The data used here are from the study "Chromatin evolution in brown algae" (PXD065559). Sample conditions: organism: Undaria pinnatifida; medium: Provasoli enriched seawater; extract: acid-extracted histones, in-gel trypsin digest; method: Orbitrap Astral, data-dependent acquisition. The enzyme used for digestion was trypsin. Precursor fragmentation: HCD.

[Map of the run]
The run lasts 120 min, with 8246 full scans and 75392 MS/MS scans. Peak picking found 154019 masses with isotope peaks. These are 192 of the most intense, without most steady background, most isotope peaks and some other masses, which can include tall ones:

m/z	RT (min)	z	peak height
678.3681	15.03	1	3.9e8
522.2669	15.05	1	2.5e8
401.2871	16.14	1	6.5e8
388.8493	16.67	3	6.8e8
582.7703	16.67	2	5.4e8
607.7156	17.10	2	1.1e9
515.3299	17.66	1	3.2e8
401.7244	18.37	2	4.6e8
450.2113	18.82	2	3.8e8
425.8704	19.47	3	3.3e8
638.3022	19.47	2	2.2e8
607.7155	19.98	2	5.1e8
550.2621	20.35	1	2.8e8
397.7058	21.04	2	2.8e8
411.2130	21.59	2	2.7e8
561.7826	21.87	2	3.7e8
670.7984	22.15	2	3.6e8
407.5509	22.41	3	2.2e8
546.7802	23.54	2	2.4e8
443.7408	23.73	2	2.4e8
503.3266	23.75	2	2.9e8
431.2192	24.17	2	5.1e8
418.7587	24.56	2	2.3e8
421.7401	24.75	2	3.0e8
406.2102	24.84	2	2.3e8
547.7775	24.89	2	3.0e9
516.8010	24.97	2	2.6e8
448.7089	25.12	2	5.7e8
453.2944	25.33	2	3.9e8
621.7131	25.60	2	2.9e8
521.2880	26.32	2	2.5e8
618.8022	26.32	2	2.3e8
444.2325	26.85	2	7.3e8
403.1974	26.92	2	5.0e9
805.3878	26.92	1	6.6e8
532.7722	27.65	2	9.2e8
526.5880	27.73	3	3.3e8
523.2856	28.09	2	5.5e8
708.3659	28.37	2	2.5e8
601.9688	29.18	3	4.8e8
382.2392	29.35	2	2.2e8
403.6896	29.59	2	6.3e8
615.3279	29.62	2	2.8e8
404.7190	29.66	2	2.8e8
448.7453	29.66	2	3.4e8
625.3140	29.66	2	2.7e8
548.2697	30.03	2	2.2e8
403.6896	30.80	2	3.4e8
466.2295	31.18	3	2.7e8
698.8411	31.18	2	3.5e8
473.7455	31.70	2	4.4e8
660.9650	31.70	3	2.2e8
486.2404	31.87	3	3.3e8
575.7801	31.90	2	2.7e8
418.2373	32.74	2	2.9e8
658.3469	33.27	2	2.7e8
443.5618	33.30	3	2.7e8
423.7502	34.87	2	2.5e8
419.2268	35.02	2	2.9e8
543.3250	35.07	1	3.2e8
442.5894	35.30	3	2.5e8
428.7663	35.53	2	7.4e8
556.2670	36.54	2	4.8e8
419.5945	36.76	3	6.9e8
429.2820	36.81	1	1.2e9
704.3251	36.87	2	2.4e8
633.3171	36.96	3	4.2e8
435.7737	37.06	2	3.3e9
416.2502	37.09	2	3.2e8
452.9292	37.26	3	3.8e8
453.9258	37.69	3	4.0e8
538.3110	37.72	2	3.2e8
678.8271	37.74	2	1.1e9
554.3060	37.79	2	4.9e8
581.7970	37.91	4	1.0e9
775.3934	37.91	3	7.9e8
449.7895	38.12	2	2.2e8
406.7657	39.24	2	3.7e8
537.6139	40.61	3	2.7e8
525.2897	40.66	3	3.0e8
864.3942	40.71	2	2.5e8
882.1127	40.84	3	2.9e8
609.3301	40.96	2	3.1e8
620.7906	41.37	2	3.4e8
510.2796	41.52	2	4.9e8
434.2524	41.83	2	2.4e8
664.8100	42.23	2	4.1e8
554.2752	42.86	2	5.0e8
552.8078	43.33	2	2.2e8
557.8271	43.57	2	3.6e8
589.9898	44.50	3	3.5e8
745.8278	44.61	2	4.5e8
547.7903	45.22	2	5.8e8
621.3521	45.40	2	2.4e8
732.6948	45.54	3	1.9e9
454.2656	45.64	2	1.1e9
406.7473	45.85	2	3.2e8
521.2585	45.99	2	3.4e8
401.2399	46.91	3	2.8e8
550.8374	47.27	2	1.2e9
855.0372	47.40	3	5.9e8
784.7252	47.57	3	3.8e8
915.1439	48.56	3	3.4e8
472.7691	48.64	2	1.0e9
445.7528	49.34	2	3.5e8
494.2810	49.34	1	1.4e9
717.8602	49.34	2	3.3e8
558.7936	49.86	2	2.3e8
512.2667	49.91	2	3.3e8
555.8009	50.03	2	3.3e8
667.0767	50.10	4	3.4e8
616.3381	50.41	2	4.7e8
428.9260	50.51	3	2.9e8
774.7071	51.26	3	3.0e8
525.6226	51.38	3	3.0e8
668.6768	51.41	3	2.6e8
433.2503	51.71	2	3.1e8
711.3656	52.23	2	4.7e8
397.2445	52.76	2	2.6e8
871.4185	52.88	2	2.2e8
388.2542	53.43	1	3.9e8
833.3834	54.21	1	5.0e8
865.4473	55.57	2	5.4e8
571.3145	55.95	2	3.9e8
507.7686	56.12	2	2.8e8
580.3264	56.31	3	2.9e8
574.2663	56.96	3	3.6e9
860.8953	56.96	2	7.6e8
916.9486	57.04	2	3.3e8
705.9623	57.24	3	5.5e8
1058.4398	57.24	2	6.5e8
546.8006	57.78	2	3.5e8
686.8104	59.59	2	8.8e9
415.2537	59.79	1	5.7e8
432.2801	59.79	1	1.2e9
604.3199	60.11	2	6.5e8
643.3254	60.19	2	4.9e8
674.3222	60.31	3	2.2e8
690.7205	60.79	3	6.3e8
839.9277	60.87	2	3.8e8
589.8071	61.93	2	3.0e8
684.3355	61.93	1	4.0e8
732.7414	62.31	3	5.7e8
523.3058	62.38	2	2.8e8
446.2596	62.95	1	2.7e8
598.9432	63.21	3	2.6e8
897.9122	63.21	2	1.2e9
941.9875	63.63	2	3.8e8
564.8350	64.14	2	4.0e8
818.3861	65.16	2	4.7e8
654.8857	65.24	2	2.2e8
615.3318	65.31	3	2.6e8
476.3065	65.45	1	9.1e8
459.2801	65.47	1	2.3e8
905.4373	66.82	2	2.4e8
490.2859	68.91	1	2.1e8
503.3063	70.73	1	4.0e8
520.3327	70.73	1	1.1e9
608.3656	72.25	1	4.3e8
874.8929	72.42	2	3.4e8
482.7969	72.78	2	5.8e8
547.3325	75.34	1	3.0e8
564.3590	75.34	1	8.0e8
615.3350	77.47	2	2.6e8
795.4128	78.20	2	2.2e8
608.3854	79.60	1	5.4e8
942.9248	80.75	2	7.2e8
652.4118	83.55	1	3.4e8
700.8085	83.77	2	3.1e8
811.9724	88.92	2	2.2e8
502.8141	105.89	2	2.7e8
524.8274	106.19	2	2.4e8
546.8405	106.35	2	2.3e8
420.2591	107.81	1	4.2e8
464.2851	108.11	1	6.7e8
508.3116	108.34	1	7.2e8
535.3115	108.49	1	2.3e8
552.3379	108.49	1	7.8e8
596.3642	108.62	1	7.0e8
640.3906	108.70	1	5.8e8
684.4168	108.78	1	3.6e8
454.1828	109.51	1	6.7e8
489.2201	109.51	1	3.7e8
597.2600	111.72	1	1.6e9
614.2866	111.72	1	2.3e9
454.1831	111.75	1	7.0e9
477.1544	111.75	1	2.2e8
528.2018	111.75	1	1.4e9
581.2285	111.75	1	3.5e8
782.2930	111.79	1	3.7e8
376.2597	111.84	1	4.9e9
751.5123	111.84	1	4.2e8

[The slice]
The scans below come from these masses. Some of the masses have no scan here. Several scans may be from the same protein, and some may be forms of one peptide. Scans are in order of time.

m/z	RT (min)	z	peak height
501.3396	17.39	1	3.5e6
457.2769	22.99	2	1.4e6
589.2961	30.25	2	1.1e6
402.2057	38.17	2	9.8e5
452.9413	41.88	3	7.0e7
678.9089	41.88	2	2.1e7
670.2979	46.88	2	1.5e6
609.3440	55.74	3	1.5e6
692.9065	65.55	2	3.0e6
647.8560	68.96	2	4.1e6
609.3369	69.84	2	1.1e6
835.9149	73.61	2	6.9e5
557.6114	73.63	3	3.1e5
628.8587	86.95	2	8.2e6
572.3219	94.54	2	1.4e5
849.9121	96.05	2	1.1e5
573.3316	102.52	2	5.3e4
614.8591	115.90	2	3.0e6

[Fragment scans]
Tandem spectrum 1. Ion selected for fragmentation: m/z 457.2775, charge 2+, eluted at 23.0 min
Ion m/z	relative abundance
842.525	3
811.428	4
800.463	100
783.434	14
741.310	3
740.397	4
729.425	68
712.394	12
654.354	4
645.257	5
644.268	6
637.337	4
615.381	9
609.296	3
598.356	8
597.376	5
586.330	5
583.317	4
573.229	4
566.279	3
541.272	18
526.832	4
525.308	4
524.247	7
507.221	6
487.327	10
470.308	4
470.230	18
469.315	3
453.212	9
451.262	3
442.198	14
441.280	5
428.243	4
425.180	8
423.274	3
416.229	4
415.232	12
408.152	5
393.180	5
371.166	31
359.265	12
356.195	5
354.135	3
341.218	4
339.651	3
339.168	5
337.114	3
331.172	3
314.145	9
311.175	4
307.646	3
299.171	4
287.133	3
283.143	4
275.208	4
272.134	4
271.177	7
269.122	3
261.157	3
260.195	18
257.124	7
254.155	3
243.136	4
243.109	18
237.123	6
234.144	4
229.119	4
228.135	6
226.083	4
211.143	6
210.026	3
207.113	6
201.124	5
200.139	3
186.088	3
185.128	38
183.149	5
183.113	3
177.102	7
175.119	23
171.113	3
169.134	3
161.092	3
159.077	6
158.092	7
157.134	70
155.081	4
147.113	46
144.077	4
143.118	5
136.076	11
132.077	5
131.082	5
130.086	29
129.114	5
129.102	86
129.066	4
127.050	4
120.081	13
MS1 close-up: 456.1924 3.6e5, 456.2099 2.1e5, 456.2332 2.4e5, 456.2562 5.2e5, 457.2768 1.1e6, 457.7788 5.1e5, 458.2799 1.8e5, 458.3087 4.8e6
Proposed sequence: IANQQVIK
Reliability: almost certain, 99%
Fragment assignments:
129.102 → y1-H2O
130.086 → y1-NH3
147.113 → y1
157.134 → a2
158.092 → int. AN-CO
185.128 → b2
186.088 → int. AN
200.139 → int. QV-CO
228.135 → int. QV
243.109 → int. NQ
257.124 → int. QQ
260.195 → y2
271.177 → a3
299.171 → b3
314.145 → int. ANQ
341.218 → int. QVI
356.195 → int. QQV
359.265 → y3
371.166 → int. NQQ
469.315 → y4-H2O
487.327 → y4
598.356 → y5-NH3
615.381 → y5
637.337 → b6-NH3
654.354 → b6
712.394 → y6-NH3
729.425 → y6
783.434 → y7-NH3
800.463 → y7

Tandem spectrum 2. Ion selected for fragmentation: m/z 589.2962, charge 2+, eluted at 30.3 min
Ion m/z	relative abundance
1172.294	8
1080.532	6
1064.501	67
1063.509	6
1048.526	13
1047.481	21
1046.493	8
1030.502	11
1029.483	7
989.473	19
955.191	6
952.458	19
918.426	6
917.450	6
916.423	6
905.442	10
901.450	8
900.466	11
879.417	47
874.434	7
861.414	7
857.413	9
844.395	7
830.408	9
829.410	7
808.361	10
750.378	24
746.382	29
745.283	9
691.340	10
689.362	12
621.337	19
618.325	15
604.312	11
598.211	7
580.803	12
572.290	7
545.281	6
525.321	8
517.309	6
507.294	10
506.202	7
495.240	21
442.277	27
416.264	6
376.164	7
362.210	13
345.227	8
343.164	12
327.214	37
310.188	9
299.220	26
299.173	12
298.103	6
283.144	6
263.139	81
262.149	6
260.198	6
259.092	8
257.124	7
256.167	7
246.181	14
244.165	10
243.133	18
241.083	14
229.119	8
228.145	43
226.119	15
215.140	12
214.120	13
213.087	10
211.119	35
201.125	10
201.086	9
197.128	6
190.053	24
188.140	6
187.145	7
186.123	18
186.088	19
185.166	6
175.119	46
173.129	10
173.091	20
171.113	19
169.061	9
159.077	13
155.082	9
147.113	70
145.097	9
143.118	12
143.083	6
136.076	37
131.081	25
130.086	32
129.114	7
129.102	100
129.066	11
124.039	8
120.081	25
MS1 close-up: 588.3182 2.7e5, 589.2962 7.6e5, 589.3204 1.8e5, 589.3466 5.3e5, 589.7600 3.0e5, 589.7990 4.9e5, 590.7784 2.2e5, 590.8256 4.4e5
Proposed sequence: IGQEENNFVK
Reliability: almost certain, 99%
Fragment assignments:
120.081 → immonium F
129.102 → y1-H2O
130.086 → y1-NH3
143.118 → a2
147.113 → y1
171.113 → b2
246.181 → y2
299.173 → b3
376.164 → int. NNF
495.240 → y8-H2O++
507.294 → y4
604.312 → y5-NH3
621.337 → y5
750.378 → y6
861.414 → y7-H2O
879.417 → y7
989.473 → y8-H2O
1046.493 → y9-H2O
1047.481 → y9-NH3
1064.501 → y9

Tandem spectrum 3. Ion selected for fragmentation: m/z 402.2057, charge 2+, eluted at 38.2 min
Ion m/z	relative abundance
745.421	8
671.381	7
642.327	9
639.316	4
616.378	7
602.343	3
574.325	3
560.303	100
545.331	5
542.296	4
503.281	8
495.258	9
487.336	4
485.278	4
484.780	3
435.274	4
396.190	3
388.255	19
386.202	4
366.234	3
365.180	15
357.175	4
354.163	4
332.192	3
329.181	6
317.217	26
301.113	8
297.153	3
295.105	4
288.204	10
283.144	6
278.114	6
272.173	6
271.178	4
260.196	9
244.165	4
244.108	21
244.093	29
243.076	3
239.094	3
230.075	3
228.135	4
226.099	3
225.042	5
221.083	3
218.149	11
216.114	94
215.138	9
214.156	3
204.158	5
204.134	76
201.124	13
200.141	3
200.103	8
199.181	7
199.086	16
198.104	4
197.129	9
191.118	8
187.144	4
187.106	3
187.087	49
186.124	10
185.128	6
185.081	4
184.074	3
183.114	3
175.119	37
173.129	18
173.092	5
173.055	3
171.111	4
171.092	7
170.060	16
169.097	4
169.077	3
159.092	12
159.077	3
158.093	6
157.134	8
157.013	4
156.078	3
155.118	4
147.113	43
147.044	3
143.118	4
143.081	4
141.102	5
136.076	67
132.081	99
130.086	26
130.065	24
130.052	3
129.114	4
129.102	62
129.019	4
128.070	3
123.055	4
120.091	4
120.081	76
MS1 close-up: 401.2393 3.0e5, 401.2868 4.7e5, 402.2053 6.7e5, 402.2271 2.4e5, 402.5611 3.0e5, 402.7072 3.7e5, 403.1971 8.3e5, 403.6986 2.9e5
Proposed sequence: no confident match

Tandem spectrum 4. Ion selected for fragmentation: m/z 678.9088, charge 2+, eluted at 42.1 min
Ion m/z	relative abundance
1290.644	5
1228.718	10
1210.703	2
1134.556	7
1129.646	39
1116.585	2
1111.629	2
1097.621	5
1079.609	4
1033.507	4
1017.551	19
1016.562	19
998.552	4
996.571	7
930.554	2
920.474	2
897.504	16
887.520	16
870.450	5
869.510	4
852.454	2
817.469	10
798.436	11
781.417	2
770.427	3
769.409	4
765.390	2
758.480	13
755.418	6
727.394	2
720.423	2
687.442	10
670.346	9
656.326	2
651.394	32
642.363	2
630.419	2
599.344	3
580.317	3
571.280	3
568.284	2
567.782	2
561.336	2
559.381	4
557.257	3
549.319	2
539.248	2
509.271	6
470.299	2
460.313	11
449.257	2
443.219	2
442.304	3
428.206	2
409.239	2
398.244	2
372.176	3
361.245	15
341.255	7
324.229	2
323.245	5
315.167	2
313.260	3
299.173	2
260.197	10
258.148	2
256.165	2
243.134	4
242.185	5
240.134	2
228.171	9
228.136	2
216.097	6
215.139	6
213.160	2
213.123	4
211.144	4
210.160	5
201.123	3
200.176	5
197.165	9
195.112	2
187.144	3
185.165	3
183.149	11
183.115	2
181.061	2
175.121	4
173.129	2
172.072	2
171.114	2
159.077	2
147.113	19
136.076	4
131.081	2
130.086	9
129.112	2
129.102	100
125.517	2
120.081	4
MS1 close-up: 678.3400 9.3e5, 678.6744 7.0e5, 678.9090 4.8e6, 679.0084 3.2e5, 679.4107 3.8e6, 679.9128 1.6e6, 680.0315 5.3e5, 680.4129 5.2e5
Proposed sequence: KVLEEAGAVVTLK
Reliability: almost certain, 99%
Fragment assignments:
129.102 → y1-H2O
130.086 → y1-NH3
147.113 → y1
171.114 → int. AV
173.129 → int. VT-CO
183.115 → int. VT-H2O
185.165 → int. VL-CO
187.144 → int. TL-CO
200.176 → a2
201.123 → int. VT
210.160 → b2-H2O
211.144 → b2-NH3
213.160 → int. VL
215.139 → int. TL
228.136 → int. GAV
228.171 → b2
242.185 → y2-H2O
243.134 → int. LE
260.197 → y2
299.173 → int. AGAV
313.260 → a3
323.245 → b3-H2O
324.229 → b3-NH3
341.255 → b3
361.245 → y3
372.176 → int. LEE
442.304 → y4-H2O
449.257 → b9++
460.313 → y4
470.299 → b4
549.319 → b11++
559.381 → y5
599.344 → b5
630.419 → y6
687.442 → y7
727.394 → b7
758.480 → y8
798.436 → b8
869.510 → y9-H2O
887.520 → y9
897.504 → b9
996.571 → b10
998.552 → y10-H2O
1016.562 → y10
1079.609 → b11-H2O
1097.621 → b11
1111.629 → y11-H2O
1129.646 → y11
1210.703 → b12
1228.718 → y12

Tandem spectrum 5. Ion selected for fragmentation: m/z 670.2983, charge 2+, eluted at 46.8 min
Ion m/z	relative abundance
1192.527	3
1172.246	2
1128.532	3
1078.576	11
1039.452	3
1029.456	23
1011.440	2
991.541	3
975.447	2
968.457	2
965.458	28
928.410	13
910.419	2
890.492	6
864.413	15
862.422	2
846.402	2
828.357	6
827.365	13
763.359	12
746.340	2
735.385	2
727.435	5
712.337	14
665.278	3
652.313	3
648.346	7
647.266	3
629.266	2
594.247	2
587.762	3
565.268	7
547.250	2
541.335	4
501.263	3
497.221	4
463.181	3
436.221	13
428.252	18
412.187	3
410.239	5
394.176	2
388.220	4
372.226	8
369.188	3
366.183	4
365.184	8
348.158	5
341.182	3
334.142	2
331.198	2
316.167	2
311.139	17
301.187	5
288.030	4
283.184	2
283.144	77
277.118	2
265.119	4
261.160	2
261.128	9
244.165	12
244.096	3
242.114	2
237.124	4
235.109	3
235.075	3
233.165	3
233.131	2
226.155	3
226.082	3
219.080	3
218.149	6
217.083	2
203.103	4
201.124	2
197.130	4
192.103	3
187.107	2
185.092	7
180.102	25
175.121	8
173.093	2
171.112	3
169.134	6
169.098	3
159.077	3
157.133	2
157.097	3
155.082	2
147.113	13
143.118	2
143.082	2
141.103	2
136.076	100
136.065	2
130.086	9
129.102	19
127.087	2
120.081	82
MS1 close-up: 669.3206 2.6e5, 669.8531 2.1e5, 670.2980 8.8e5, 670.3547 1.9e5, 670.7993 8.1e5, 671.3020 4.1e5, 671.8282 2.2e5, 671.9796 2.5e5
Proposed sequence: FYTTDFEAM(ox)AK
Reliability: almost certain, 99%
Fragment assignments:
120.081 → immonium F
129.102 → y1-H2O
130.086 → y1-NH3
136.076 → immonium Y
147.113 → y1
185.092 → int. TT-H2O
201.124 → y2-NH3
203.103 → int. TT
217.083 → int. TD
218.149 → y2
219.080 → int. AM(ox)
237.124 → int. YT-CO
265.119 → int. YT
277.118 → int. FE
283.144 → a2
301.187 → y3-CH4SO
311.139 → b2
348.158 → y3-NH3
365.184 → y3
372.226 → y4-CH4SO
394.176 → b3-H2O
412.187 → b3
436.221 → y4
463.181 → int. DFEA
501.263 → y5-CH4SO
547.250 → y5-H2O
565.268 → y5
587.762 → y10-H2O++
712.337 → y6
763.359 → y7-CH4SO
827.365 → y7
864.413 → y8-CH4SO
928.410 → y8
965.458 → y9-CH4SO
1011.440 → y9-H2O
1029.456 → y9
1192.527 → y10

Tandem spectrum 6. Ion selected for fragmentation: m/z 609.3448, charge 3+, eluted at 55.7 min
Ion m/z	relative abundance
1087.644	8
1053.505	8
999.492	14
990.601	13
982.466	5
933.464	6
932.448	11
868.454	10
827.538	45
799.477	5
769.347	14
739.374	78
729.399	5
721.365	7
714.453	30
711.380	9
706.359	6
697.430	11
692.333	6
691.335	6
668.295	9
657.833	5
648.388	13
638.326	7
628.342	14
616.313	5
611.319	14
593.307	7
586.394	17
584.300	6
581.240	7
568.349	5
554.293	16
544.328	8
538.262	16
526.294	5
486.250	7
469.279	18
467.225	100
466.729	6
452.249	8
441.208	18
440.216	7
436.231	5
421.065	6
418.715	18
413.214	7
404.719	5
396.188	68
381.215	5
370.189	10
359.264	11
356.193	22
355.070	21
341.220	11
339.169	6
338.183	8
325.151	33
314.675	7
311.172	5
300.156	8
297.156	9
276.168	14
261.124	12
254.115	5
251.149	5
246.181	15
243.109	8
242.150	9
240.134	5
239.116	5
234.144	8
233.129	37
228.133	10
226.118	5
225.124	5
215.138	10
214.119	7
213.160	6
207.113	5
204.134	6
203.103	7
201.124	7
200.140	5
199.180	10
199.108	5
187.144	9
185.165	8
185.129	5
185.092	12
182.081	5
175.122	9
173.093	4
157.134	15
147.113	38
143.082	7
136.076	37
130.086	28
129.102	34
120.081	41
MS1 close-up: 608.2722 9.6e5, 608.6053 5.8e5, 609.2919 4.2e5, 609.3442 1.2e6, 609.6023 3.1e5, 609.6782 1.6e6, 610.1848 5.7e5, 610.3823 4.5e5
Proposed sequence: TTTHIGQPYLQNILVK
Reliability: almost certain, 99%
Fragment assignments:
129.102 → y1-H2O
130.086 → y1-NH3
136.076 → immonium Y
147.113 → y1
185.092 → b2-H2O
203.103 → b2
246.181 → y2
297.156 → b6-H2O++
341.220 → int. NIL
356.193 → int. LQN
359.264 → y3
370.189 → b7++
413.214 → a4
418.715 → b8++
436.231 → int. HIGQ
441.208 → b4
469.279 → int. LQNI
526.294 → a5
544.328 → y9++
554.293 → b5
586.394 → y5
593.307 → b6-H2O
611.319 → b6
616.313 → int. PYLQN
697.430 → y6-NH3
711.380 → a7
714.453 → y6
721.365 → b7-H2O
729.399 → int. PYLQNI
739.374 → b7
827.538 → y7
982.466 → b9-NH3
990.601 → y8
999.492 → b9
1087.644 → y9

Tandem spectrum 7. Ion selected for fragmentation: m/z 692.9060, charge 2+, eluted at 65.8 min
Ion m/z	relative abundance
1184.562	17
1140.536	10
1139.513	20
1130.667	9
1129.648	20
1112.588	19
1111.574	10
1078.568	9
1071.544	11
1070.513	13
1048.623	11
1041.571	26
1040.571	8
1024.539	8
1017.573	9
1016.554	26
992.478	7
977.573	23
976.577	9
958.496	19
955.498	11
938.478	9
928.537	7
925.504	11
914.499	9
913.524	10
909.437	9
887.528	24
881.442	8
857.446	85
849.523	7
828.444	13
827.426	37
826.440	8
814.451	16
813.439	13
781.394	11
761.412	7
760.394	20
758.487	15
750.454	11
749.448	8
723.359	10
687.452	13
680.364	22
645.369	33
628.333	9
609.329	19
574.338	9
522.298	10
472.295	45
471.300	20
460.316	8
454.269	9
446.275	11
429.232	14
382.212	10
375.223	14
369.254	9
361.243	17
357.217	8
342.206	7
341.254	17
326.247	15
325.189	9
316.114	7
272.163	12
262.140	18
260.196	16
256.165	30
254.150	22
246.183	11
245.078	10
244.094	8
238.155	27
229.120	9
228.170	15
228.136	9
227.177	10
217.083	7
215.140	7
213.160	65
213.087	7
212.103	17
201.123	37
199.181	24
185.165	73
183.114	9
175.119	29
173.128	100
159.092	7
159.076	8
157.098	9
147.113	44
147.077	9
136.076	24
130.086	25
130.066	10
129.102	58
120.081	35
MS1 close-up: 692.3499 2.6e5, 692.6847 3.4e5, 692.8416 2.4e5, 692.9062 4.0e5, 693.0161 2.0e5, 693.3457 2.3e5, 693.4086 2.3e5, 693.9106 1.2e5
Against scan 4, the neutral mass is about 27.99 Da heavier. Recurring here: that scan's y2, y3, y4, y7, y8, y9, y10 and y11. Moved by the same mass: that scan's b2 to 256.165, b3 to 369.254, b8 to 826.440, b9 to 925.504.
Proposed sequence: (fo)-KVLEEAGAVVTLK
Reliability: more likely than not, 75%
Other candidates: K(fo)VLEEAGAVVTLK (less likely, 10%)
Fragment assignments under the best match:
129.102 → a1
130.086 → y1-NH3
147.113 → y1
157.098 → b1
228.136 → int. GAV
228.170 → a2
238.155 → b2-H2O
256.165 → b2
260.196 → y2
341.254 → a3
342.206 → int. VLE
361.243 → y3
369.254 → b3
460.316 → y4
609.329 → b5-H2O
680.364 → b6-H2O
687.452 → y7
758.487 → y8
826.440 → b8
887.528 → y9
925.504 → b9
1016.554 → y10
1129.648 → y11

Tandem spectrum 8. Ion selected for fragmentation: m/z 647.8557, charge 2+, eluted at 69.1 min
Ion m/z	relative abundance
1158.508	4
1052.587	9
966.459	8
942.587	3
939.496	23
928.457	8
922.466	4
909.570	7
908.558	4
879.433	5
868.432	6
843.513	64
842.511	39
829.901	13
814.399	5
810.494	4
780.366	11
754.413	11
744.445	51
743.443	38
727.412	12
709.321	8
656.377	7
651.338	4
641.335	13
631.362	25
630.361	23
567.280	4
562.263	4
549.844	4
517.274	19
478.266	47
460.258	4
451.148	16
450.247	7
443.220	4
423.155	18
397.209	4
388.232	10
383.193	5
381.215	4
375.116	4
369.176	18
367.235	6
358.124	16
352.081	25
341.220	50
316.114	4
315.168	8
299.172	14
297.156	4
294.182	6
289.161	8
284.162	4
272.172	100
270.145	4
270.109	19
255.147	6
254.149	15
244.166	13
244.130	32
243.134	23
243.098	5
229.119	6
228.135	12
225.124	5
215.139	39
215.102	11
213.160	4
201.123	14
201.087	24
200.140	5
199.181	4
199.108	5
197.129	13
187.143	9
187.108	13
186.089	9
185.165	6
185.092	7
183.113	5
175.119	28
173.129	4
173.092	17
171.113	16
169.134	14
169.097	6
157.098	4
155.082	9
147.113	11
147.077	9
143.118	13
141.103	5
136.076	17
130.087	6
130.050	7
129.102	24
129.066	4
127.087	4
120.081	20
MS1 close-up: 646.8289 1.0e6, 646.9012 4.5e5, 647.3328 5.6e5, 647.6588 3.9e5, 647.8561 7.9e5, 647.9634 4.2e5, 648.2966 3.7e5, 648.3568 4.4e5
Proposed sequence: ELIGQLYPSFK
Reliability: almost certain, 99%
Fragment assignments:
120.081 → immonium F
129.102 → y1-H2O
130.087 → y1-NH3
136.076 → immonium Y
147.113 → y1
215.139 → a2
225.124 → b2-H2O
243.134 → b2
294.182 → y2
381.215 → y3
460.258 → y4-H2O
478.266 → y4
641.335 → y5
754.413 → y6
922.466 → y8-NH3
939.496 → y8
1052.587 → y9

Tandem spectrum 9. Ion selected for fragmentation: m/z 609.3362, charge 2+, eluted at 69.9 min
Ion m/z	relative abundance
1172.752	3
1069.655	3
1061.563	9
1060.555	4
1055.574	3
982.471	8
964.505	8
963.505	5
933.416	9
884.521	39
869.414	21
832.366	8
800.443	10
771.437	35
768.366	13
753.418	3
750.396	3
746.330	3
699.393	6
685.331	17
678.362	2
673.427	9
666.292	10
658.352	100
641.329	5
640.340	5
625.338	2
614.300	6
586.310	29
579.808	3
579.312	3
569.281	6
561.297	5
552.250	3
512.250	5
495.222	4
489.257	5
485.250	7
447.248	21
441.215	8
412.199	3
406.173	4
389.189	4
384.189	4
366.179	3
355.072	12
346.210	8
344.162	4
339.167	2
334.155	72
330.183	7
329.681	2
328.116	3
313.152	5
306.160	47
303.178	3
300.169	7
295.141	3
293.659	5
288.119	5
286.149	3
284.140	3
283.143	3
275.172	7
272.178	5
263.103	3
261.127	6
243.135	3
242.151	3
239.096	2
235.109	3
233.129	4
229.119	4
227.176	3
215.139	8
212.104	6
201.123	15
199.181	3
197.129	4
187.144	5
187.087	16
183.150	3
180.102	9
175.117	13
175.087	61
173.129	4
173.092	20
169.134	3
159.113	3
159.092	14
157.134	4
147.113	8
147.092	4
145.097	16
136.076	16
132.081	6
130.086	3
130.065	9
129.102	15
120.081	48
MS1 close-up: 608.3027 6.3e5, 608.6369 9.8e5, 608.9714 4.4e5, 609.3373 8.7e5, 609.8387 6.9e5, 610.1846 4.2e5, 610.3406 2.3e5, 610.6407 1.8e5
Proposed sequence: FWLLPNTAGAK
Reliability: almost certain, 99%
Fragment assignments:
120.081 → immonium F
129.102 → y1-H2O
130.086 → y1-NH3
145.097 → int. TA-CO
147.113 → y1
159.092 → immonium W
173.092 → int. TA
199.181 → int. LL-CO
201.123 → y2-NH3
212.104 → int. PN
227.176 → int. LL
272.178 → int. WL-CO
275.172 → y3
295.141 → int. PNT-H2O
300.169 → int. WL
306.160 → a2
313.152 → int. PNT
329.681 → y7++
334.155 → b2
346.210 → y4
384.189 → int. PNTA
512.250 → int. PNTAGA
561.297 → y6
640.340 → y7-H2O
641.329 → y7-NH3
658.352 → y7
771.437 → y8
884.521 → y9

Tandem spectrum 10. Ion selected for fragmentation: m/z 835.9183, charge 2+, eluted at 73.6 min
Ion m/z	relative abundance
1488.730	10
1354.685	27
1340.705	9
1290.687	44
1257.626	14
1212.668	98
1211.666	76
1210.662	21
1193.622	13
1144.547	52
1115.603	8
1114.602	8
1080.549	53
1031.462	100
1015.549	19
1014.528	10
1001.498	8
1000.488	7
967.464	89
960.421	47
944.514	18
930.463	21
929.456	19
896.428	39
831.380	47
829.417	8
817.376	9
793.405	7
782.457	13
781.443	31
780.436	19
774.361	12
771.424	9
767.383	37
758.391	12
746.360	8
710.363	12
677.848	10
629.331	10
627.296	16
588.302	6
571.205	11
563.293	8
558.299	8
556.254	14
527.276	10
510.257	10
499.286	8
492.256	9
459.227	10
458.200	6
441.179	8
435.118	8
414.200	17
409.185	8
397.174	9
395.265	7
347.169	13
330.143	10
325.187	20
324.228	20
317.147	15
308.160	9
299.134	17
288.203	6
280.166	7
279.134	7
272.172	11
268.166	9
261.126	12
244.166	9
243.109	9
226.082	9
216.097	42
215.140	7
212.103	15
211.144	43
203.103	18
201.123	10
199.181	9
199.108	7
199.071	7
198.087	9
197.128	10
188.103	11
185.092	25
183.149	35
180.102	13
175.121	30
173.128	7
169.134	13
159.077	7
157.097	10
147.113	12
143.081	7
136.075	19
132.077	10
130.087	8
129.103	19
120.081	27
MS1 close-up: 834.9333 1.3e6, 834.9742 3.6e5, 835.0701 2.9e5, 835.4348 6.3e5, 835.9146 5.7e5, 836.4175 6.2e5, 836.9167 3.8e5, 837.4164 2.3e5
Proposed sequence: TTNPLLAEGFAFM(ox)SR
Reliability: almost certain, 99%
Fragment assignments:
120.081 → immonium F
175.121 → y1
185.092 → b2-H2O
203.103 → b2
299.134 → b3-H2O
317.147 → b3
324.228 → int. PLL
325.187 → int. NPL
395.265 → int. PLLA
397.174 → b4-NH3
409.185 → y3
414.200 → b4
492.256 → y4-CH4SO
499.286 → a5
510.257 → b5-NH3
527.276 → b5
556.254 → y4
563.293 → y5-CH4SO
627.296 → y5
677.848 → y12++
710.363 → y6-CH4SO
767.383 → y7-CH4SO
774.361 → y6
831.380 → y7
896.428 → y8-CH4SO
960.421 → y8
967.464 → y9-CH4SO
1031.462 → y9
1080.549 → y10-CH4SO
1144.547 → y10
1257.626 → y11
1290.687 → y12-CH4SO
1354.685 → y12

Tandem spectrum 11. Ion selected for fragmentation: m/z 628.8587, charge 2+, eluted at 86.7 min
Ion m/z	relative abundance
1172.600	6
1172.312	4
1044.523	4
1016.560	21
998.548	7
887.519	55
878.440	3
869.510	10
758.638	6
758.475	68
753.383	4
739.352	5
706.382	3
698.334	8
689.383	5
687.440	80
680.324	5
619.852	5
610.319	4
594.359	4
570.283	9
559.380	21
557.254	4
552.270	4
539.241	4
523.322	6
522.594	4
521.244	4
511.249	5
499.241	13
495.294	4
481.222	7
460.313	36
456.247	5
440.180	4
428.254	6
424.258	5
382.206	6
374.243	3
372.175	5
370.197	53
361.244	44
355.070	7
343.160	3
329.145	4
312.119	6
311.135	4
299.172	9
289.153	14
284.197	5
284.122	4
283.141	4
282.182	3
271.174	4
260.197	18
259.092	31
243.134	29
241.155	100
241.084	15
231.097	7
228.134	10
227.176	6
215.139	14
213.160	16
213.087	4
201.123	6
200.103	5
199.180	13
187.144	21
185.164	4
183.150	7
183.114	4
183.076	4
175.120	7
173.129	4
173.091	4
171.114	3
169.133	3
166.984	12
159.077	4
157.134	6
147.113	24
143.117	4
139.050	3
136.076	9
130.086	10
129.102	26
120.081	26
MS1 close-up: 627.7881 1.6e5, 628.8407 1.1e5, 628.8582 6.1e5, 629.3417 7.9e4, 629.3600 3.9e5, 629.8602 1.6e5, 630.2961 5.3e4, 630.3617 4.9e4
Compared with scan 4, the neutral mass is about 100.10 Da lighter. Shared peaks include scan 4's y2, y3, y4, y5, y7, y8, y9 and y10. Shifted by that mass: scan 4's b3 to 241.155 (b2 here), b4 to 370.197 (b3 here), b5 to 499.241 (b4 here), b8 to 698.334 (b7 here).
Proposed sequence: (fo)-VLEEAGAVVTLK
Reliability: highly likely, 85%
Fragment assignments:
129.102 → y1-H2O
130.086 → y1-NH3
143.117 → int. AV-CO
147.113 → y1
171.114 → int. AV
173.129 → int. VT-CO
183.114 → int. VT-H2O
187.144 → int. TL-CO
200.103 → int. AGA
201.123 → int. VT
213.160 → a2
215.139 → int. TL
228.134 → int. GAV
231.097 → int. EE-CO
241.155 → b2
243.134 → int. LE
259.092 → int. EE
260.197 → y2
299.172 → int. AGAV
329.145 → int. EAGA
361.244 → y3
370.197 → b3
372.175 → int. LEE
460.313 → y4
499.241 → b4
552.270 → b5-H2O
559.380 → y5
570.283 → b5
619.852 → prec-H2O++
680.324 → b7-H2O
687.440 → y7
698.334 → b7
758.475 → y8
869.510 → y9-H2O
887.519 → y9
998.548 → y10-H2O
1016.560 → y10

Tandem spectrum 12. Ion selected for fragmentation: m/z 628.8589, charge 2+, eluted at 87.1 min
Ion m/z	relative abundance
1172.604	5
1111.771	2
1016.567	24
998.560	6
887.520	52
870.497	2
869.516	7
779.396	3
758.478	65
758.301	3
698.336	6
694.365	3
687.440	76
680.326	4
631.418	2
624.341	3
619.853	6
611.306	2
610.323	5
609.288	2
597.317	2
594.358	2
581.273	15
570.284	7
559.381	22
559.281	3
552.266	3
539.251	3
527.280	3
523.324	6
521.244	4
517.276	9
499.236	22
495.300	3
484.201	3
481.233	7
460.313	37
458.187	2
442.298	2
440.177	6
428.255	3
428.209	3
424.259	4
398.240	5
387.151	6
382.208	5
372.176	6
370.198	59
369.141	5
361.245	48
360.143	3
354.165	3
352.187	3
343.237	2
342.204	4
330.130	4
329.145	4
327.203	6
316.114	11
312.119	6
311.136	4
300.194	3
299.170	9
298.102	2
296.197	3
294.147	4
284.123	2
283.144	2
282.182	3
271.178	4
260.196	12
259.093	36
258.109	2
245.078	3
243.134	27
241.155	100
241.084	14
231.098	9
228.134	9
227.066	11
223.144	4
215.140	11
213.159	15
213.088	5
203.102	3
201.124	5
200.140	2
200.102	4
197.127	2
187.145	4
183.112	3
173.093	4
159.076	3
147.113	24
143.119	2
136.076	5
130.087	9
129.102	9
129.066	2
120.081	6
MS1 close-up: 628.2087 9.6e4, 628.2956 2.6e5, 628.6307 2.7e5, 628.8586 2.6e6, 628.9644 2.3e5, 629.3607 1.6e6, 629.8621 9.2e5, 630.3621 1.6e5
Same precursor as scan 11 and at about the same time. Shared peaks include that scan's y2, y3, y4, y5, y7, y8, y9 and y10.
Proposed sequence: (fo)-VLEEAGAVVTLK
Reliability: more likely than not, 80%
Fragment assignments:
129.066 → int. AG
129.102 → y1-H2O
130.087 → y1-NH3
147.113 → y1
183.112 → int. VT-H2O
187.145 → int. TL-CO
197.127 → int. TL-H2O
200.102 → int. AGA
201.124 → int. VT
213.159 → a2
215.140 → int. TL
223.144 → b2-H2O
228.134 → int. GAV
231.098 → int. EE-CO
241.084 → int. EE-H2O
241.155 → b2
243.134 → int. LE
258.109 → int. EAG
259.093 → int. EE
260.196 → y2
282.182 → int. VVT-H2O
299.170 → int. AGAV
300.194 → int. VVT
312.119 → int. EEA-H2O
327.203 → int. GAVV
329.145 → int. EAGA
330.130 → int. EEA
342.204 → a3
343.237 → y3-H2O
352.187 → b3-H2O
354.165 → int. LEE-H2O
361.245 → y3
370.198 → b3
372.176 → int. LEE
387.151 → int. EEAG
442.298 → y4-H2O
460.313 → y4
481.233 → b4-H2O
499.236 → b4
552.266 → b5-H2O
559.381 → y5
609.288 → b6-H2O
619.853 → prec-H2O++
680.326 → b7-H2O
687.440 → y7
698.336 → b7
758.478 → y8
779.396 → b8-H2O
869.516 → y9-H2O
870.497 → y9-NH3
887.520 → y9
998.560 → y10-H2O
1016.567 → y10

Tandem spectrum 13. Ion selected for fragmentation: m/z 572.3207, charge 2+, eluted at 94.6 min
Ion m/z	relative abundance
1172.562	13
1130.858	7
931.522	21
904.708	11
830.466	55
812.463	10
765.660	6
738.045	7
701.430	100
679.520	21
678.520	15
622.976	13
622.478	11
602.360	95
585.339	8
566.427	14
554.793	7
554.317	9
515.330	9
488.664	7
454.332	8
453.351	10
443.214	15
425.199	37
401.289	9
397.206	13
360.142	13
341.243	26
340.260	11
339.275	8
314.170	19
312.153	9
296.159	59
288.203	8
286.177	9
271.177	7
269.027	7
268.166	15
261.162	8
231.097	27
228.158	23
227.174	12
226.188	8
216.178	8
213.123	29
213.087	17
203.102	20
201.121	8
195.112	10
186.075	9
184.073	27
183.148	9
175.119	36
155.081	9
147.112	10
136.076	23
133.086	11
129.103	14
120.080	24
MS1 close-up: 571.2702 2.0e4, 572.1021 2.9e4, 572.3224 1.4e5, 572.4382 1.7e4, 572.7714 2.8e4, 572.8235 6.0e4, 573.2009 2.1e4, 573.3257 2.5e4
Proposed sequence: (fo)-LATEVSNLLR
Reliability: highly likely, 90%
Fragment assignments:
175.119 → y1
195.112 → b2-H2O
203.102 → int. TE-CO
213.087 → int. TE-H2O
213.123 → b2
227.174 → int. LL
231.097 → int. TE
271.177 → y2-NH3
286.177 → a3
288.203 → y2
296.159 → b3-H2O
314.170 → b3
401.289 → y3
425.199 → b4-H2O
443.214 → b4
515.330 → y4
585.339 → y5-NH3
602.360 → y5
701.430 → y6
812.463 → y7-H2O
830.466 → y7
931.522 → y8

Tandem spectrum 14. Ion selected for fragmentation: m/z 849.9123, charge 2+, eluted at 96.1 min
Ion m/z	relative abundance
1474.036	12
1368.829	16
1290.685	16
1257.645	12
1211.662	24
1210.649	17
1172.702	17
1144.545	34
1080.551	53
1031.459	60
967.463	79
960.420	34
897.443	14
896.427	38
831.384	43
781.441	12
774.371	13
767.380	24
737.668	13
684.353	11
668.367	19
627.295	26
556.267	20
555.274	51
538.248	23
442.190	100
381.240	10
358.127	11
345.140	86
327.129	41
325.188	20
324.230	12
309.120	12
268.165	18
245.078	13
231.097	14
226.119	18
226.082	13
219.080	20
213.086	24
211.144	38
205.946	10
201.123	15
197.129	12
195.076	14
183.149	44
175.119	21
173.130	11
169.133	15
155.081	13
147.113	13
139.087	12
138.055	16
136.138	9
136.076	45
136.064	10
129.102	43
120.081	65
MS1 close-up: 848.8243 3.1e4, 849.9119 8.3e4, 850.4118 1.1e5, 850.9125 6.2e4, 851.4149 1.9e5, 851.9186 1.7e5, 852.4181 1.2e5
Relative to scan 10, the neutral mass is about 27.99 Da heavier. The peaks in common include that scan's y1, y5, y6, y7, y8, y9, y10 and y11. Moved by the same mass: that scan's b2 to 231.097, b3 to 345.140, b4 to 442.190, b5 to 555.274.
Proposed sequence: (fo)-TTNPLLAEGFAFM(ox)SR
Reliability: highly likely, 90%
Fragment assignments:
120.081 → immonium F
175.119 → y1
183.149 → int. PL-CO
211.144 → int. PL
213.086 → b2-H2O
231.097 → b2
324.230 → int. PLL
325.188 → int. NPL
327.129 → b3-H2O
345.140 → b3
442.190 → b4
538.248 → b5-NH3
555.274 → b5
627.295 → y5
668.367 → b6
767.380 → y7-CH4SO
774.371 → y6
831.384 → y7
896.427 → y8-CH4SO
960.420 → y8
967.463 → y9-CH4SO
1031.459 → y9
1080.551 → y10-CH4SO
1144.545 → y10
1257.645 → y11
1290.685 → y12-CH4SO

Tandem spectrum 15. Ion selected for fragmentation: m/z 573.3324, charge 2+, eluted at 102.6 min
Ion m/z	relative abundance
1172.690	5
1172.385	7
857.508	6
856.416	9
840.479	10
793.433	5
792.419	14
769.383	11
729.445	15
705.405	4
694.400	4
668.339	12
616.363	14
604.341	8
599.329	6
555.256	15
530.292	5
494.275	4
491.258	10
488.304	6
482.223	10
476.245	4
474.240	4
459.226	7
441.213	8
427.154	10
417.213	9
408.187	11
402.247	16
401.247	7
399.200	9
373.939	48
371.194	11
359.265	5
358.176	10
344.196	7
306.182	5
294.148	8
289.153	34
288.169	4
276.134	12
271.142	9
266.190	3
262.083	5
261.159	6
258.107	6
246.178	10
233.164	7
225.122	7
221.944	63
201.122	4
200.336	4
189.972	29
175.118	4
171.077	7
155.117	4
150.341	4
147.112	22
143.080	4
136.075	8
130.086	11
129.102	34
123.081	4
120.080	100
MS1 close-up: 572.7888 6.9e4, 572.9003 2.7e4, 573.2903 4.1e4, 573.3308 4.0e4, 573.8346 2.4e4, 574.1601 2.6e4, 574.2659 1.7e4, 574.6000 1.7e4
Proposed sequence: (fo)-IFQLQELVK
Reliability: more likely than not, 80%
Fragment assignments:
120.080 → immonium F
129.102 → y1-H2O
130.086 → y1-NH3
147.112 → y1
246.178 → y2
261.159 → a2
271.142 → b2-H2O
289.153 → b2
359.265 → y3
399.200 → b3-H2O
417.213 → b3
488.304 → y4
494.275 → y8-NH3++
530.292 → b4
599.329 → y5-NH3
616.363 → y5
729.445 → y6
769.383 → b6-H2O
840.479 → y7-NH3
857.508 → y7

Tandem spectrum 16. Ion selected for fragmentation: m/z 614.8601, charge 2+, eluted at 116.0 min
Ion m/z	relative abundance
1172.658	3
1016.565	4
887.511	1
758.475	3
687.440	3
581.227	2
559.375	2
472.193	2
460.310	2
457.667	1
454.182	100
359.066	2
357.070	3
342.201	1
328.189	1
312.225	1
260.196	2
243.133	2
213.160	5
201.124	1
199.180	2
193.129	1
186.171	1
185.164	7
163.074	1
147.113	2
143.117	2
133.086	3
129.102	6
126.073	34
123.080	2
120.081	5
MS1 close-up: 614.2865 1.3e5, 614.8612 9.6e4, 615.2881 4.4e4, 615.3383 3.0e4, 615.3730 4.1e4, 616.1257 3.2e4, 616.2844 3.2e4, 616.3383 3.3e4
Compared with scan 11, this peptide measures about 28.00 Da lighter. Recurring here: scan 11's y1, y2, y4, y5, y7, y8, y9 and y10. Shifted by that mass: scan 11's b2 to 213.160, b3 to 342.201.
Proposed sequence: VLEEAGAVVTLK
Reliability: almost certain, 99%
Fragment assignments:
129.102 → y1-H2O
147.113 → y1
185.164 → a2
213.160 → b2
260.196 → y2
342.201 → b3
460.310 → y4
559.375 → y5
687.440 → y7
758.475 → y8
887.511 → y9
1016.565 → y10

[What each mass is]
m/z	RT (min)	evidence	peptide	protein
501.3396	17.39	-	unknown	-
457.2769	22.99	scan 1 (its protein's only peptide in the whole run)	IANQQVIK	rpl20 (rests on one peptide)
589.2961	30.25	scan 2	IGQEENNFVK	thiG
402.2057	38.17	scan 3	unknown	-
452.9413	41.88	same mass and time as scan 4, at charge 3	KVLEEAGAVVTLK	rpl12
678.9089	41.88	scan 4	KVLEEAGAVVTLK	rpl12
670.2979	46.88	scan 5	FYTTDFEAM(ox)AK	acsF
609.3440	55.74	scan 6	TTTHIGQPYLQNILVK	rpl21
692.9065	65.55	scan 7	(fo)-KVLEEAGAVVTLK (site uncertain)	rpl12
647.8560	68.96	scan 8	ELIGQLYPSFK	psaA
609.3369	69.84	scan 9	FWLLPNTAGAK	thiG
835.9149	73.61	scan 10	TTNPLLAEGFAFM(ox)SR	acsF
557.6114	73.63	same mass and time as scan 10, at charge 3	TTNPLLAEGFAFM(ox)SR	acsF
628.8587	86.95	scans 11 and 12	(fo)-VLEEAGAVVTLK	rpl12
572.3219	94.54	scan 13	(fo)-LATEVSNLLR	rpl13
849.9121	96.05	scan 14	(fo)-TTNPLLAEGFAFM(ox)SR	acsF
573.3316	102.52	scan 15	(fo)-IFQLQELVK (uncertain)	ycf37, if the peptide is right
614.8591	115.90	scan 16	VLEEAGAVVTLK	rpl12

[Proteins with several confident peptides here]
- Scans 2 and 9: 2 peptides of Thiazole synthase (thiG, A0A6B7IKV6, Scytosiphon promiscuus). These scans cover residues 70-80 and 99-108 of its 272 residues.
- Scans 4, 7, 11 and 16: 2 peptides of 50S ribosomal protein L12 (rpl12, A0A6B7II65, Scytosiphon promiscuus). These scans cover residues 118-130 of its 130 residues. Scan 12 may belong here too.
- Scans 5, 10 and 14: 2 peptides of Probable magnesium-protoporphyrin IX monomethyl ester [oxidative] cyclase (acsF, A0A6B7IJL7, Scytosiphon promiscuus). These scans cover residues 30-40 and 114-128 of its 365 residues.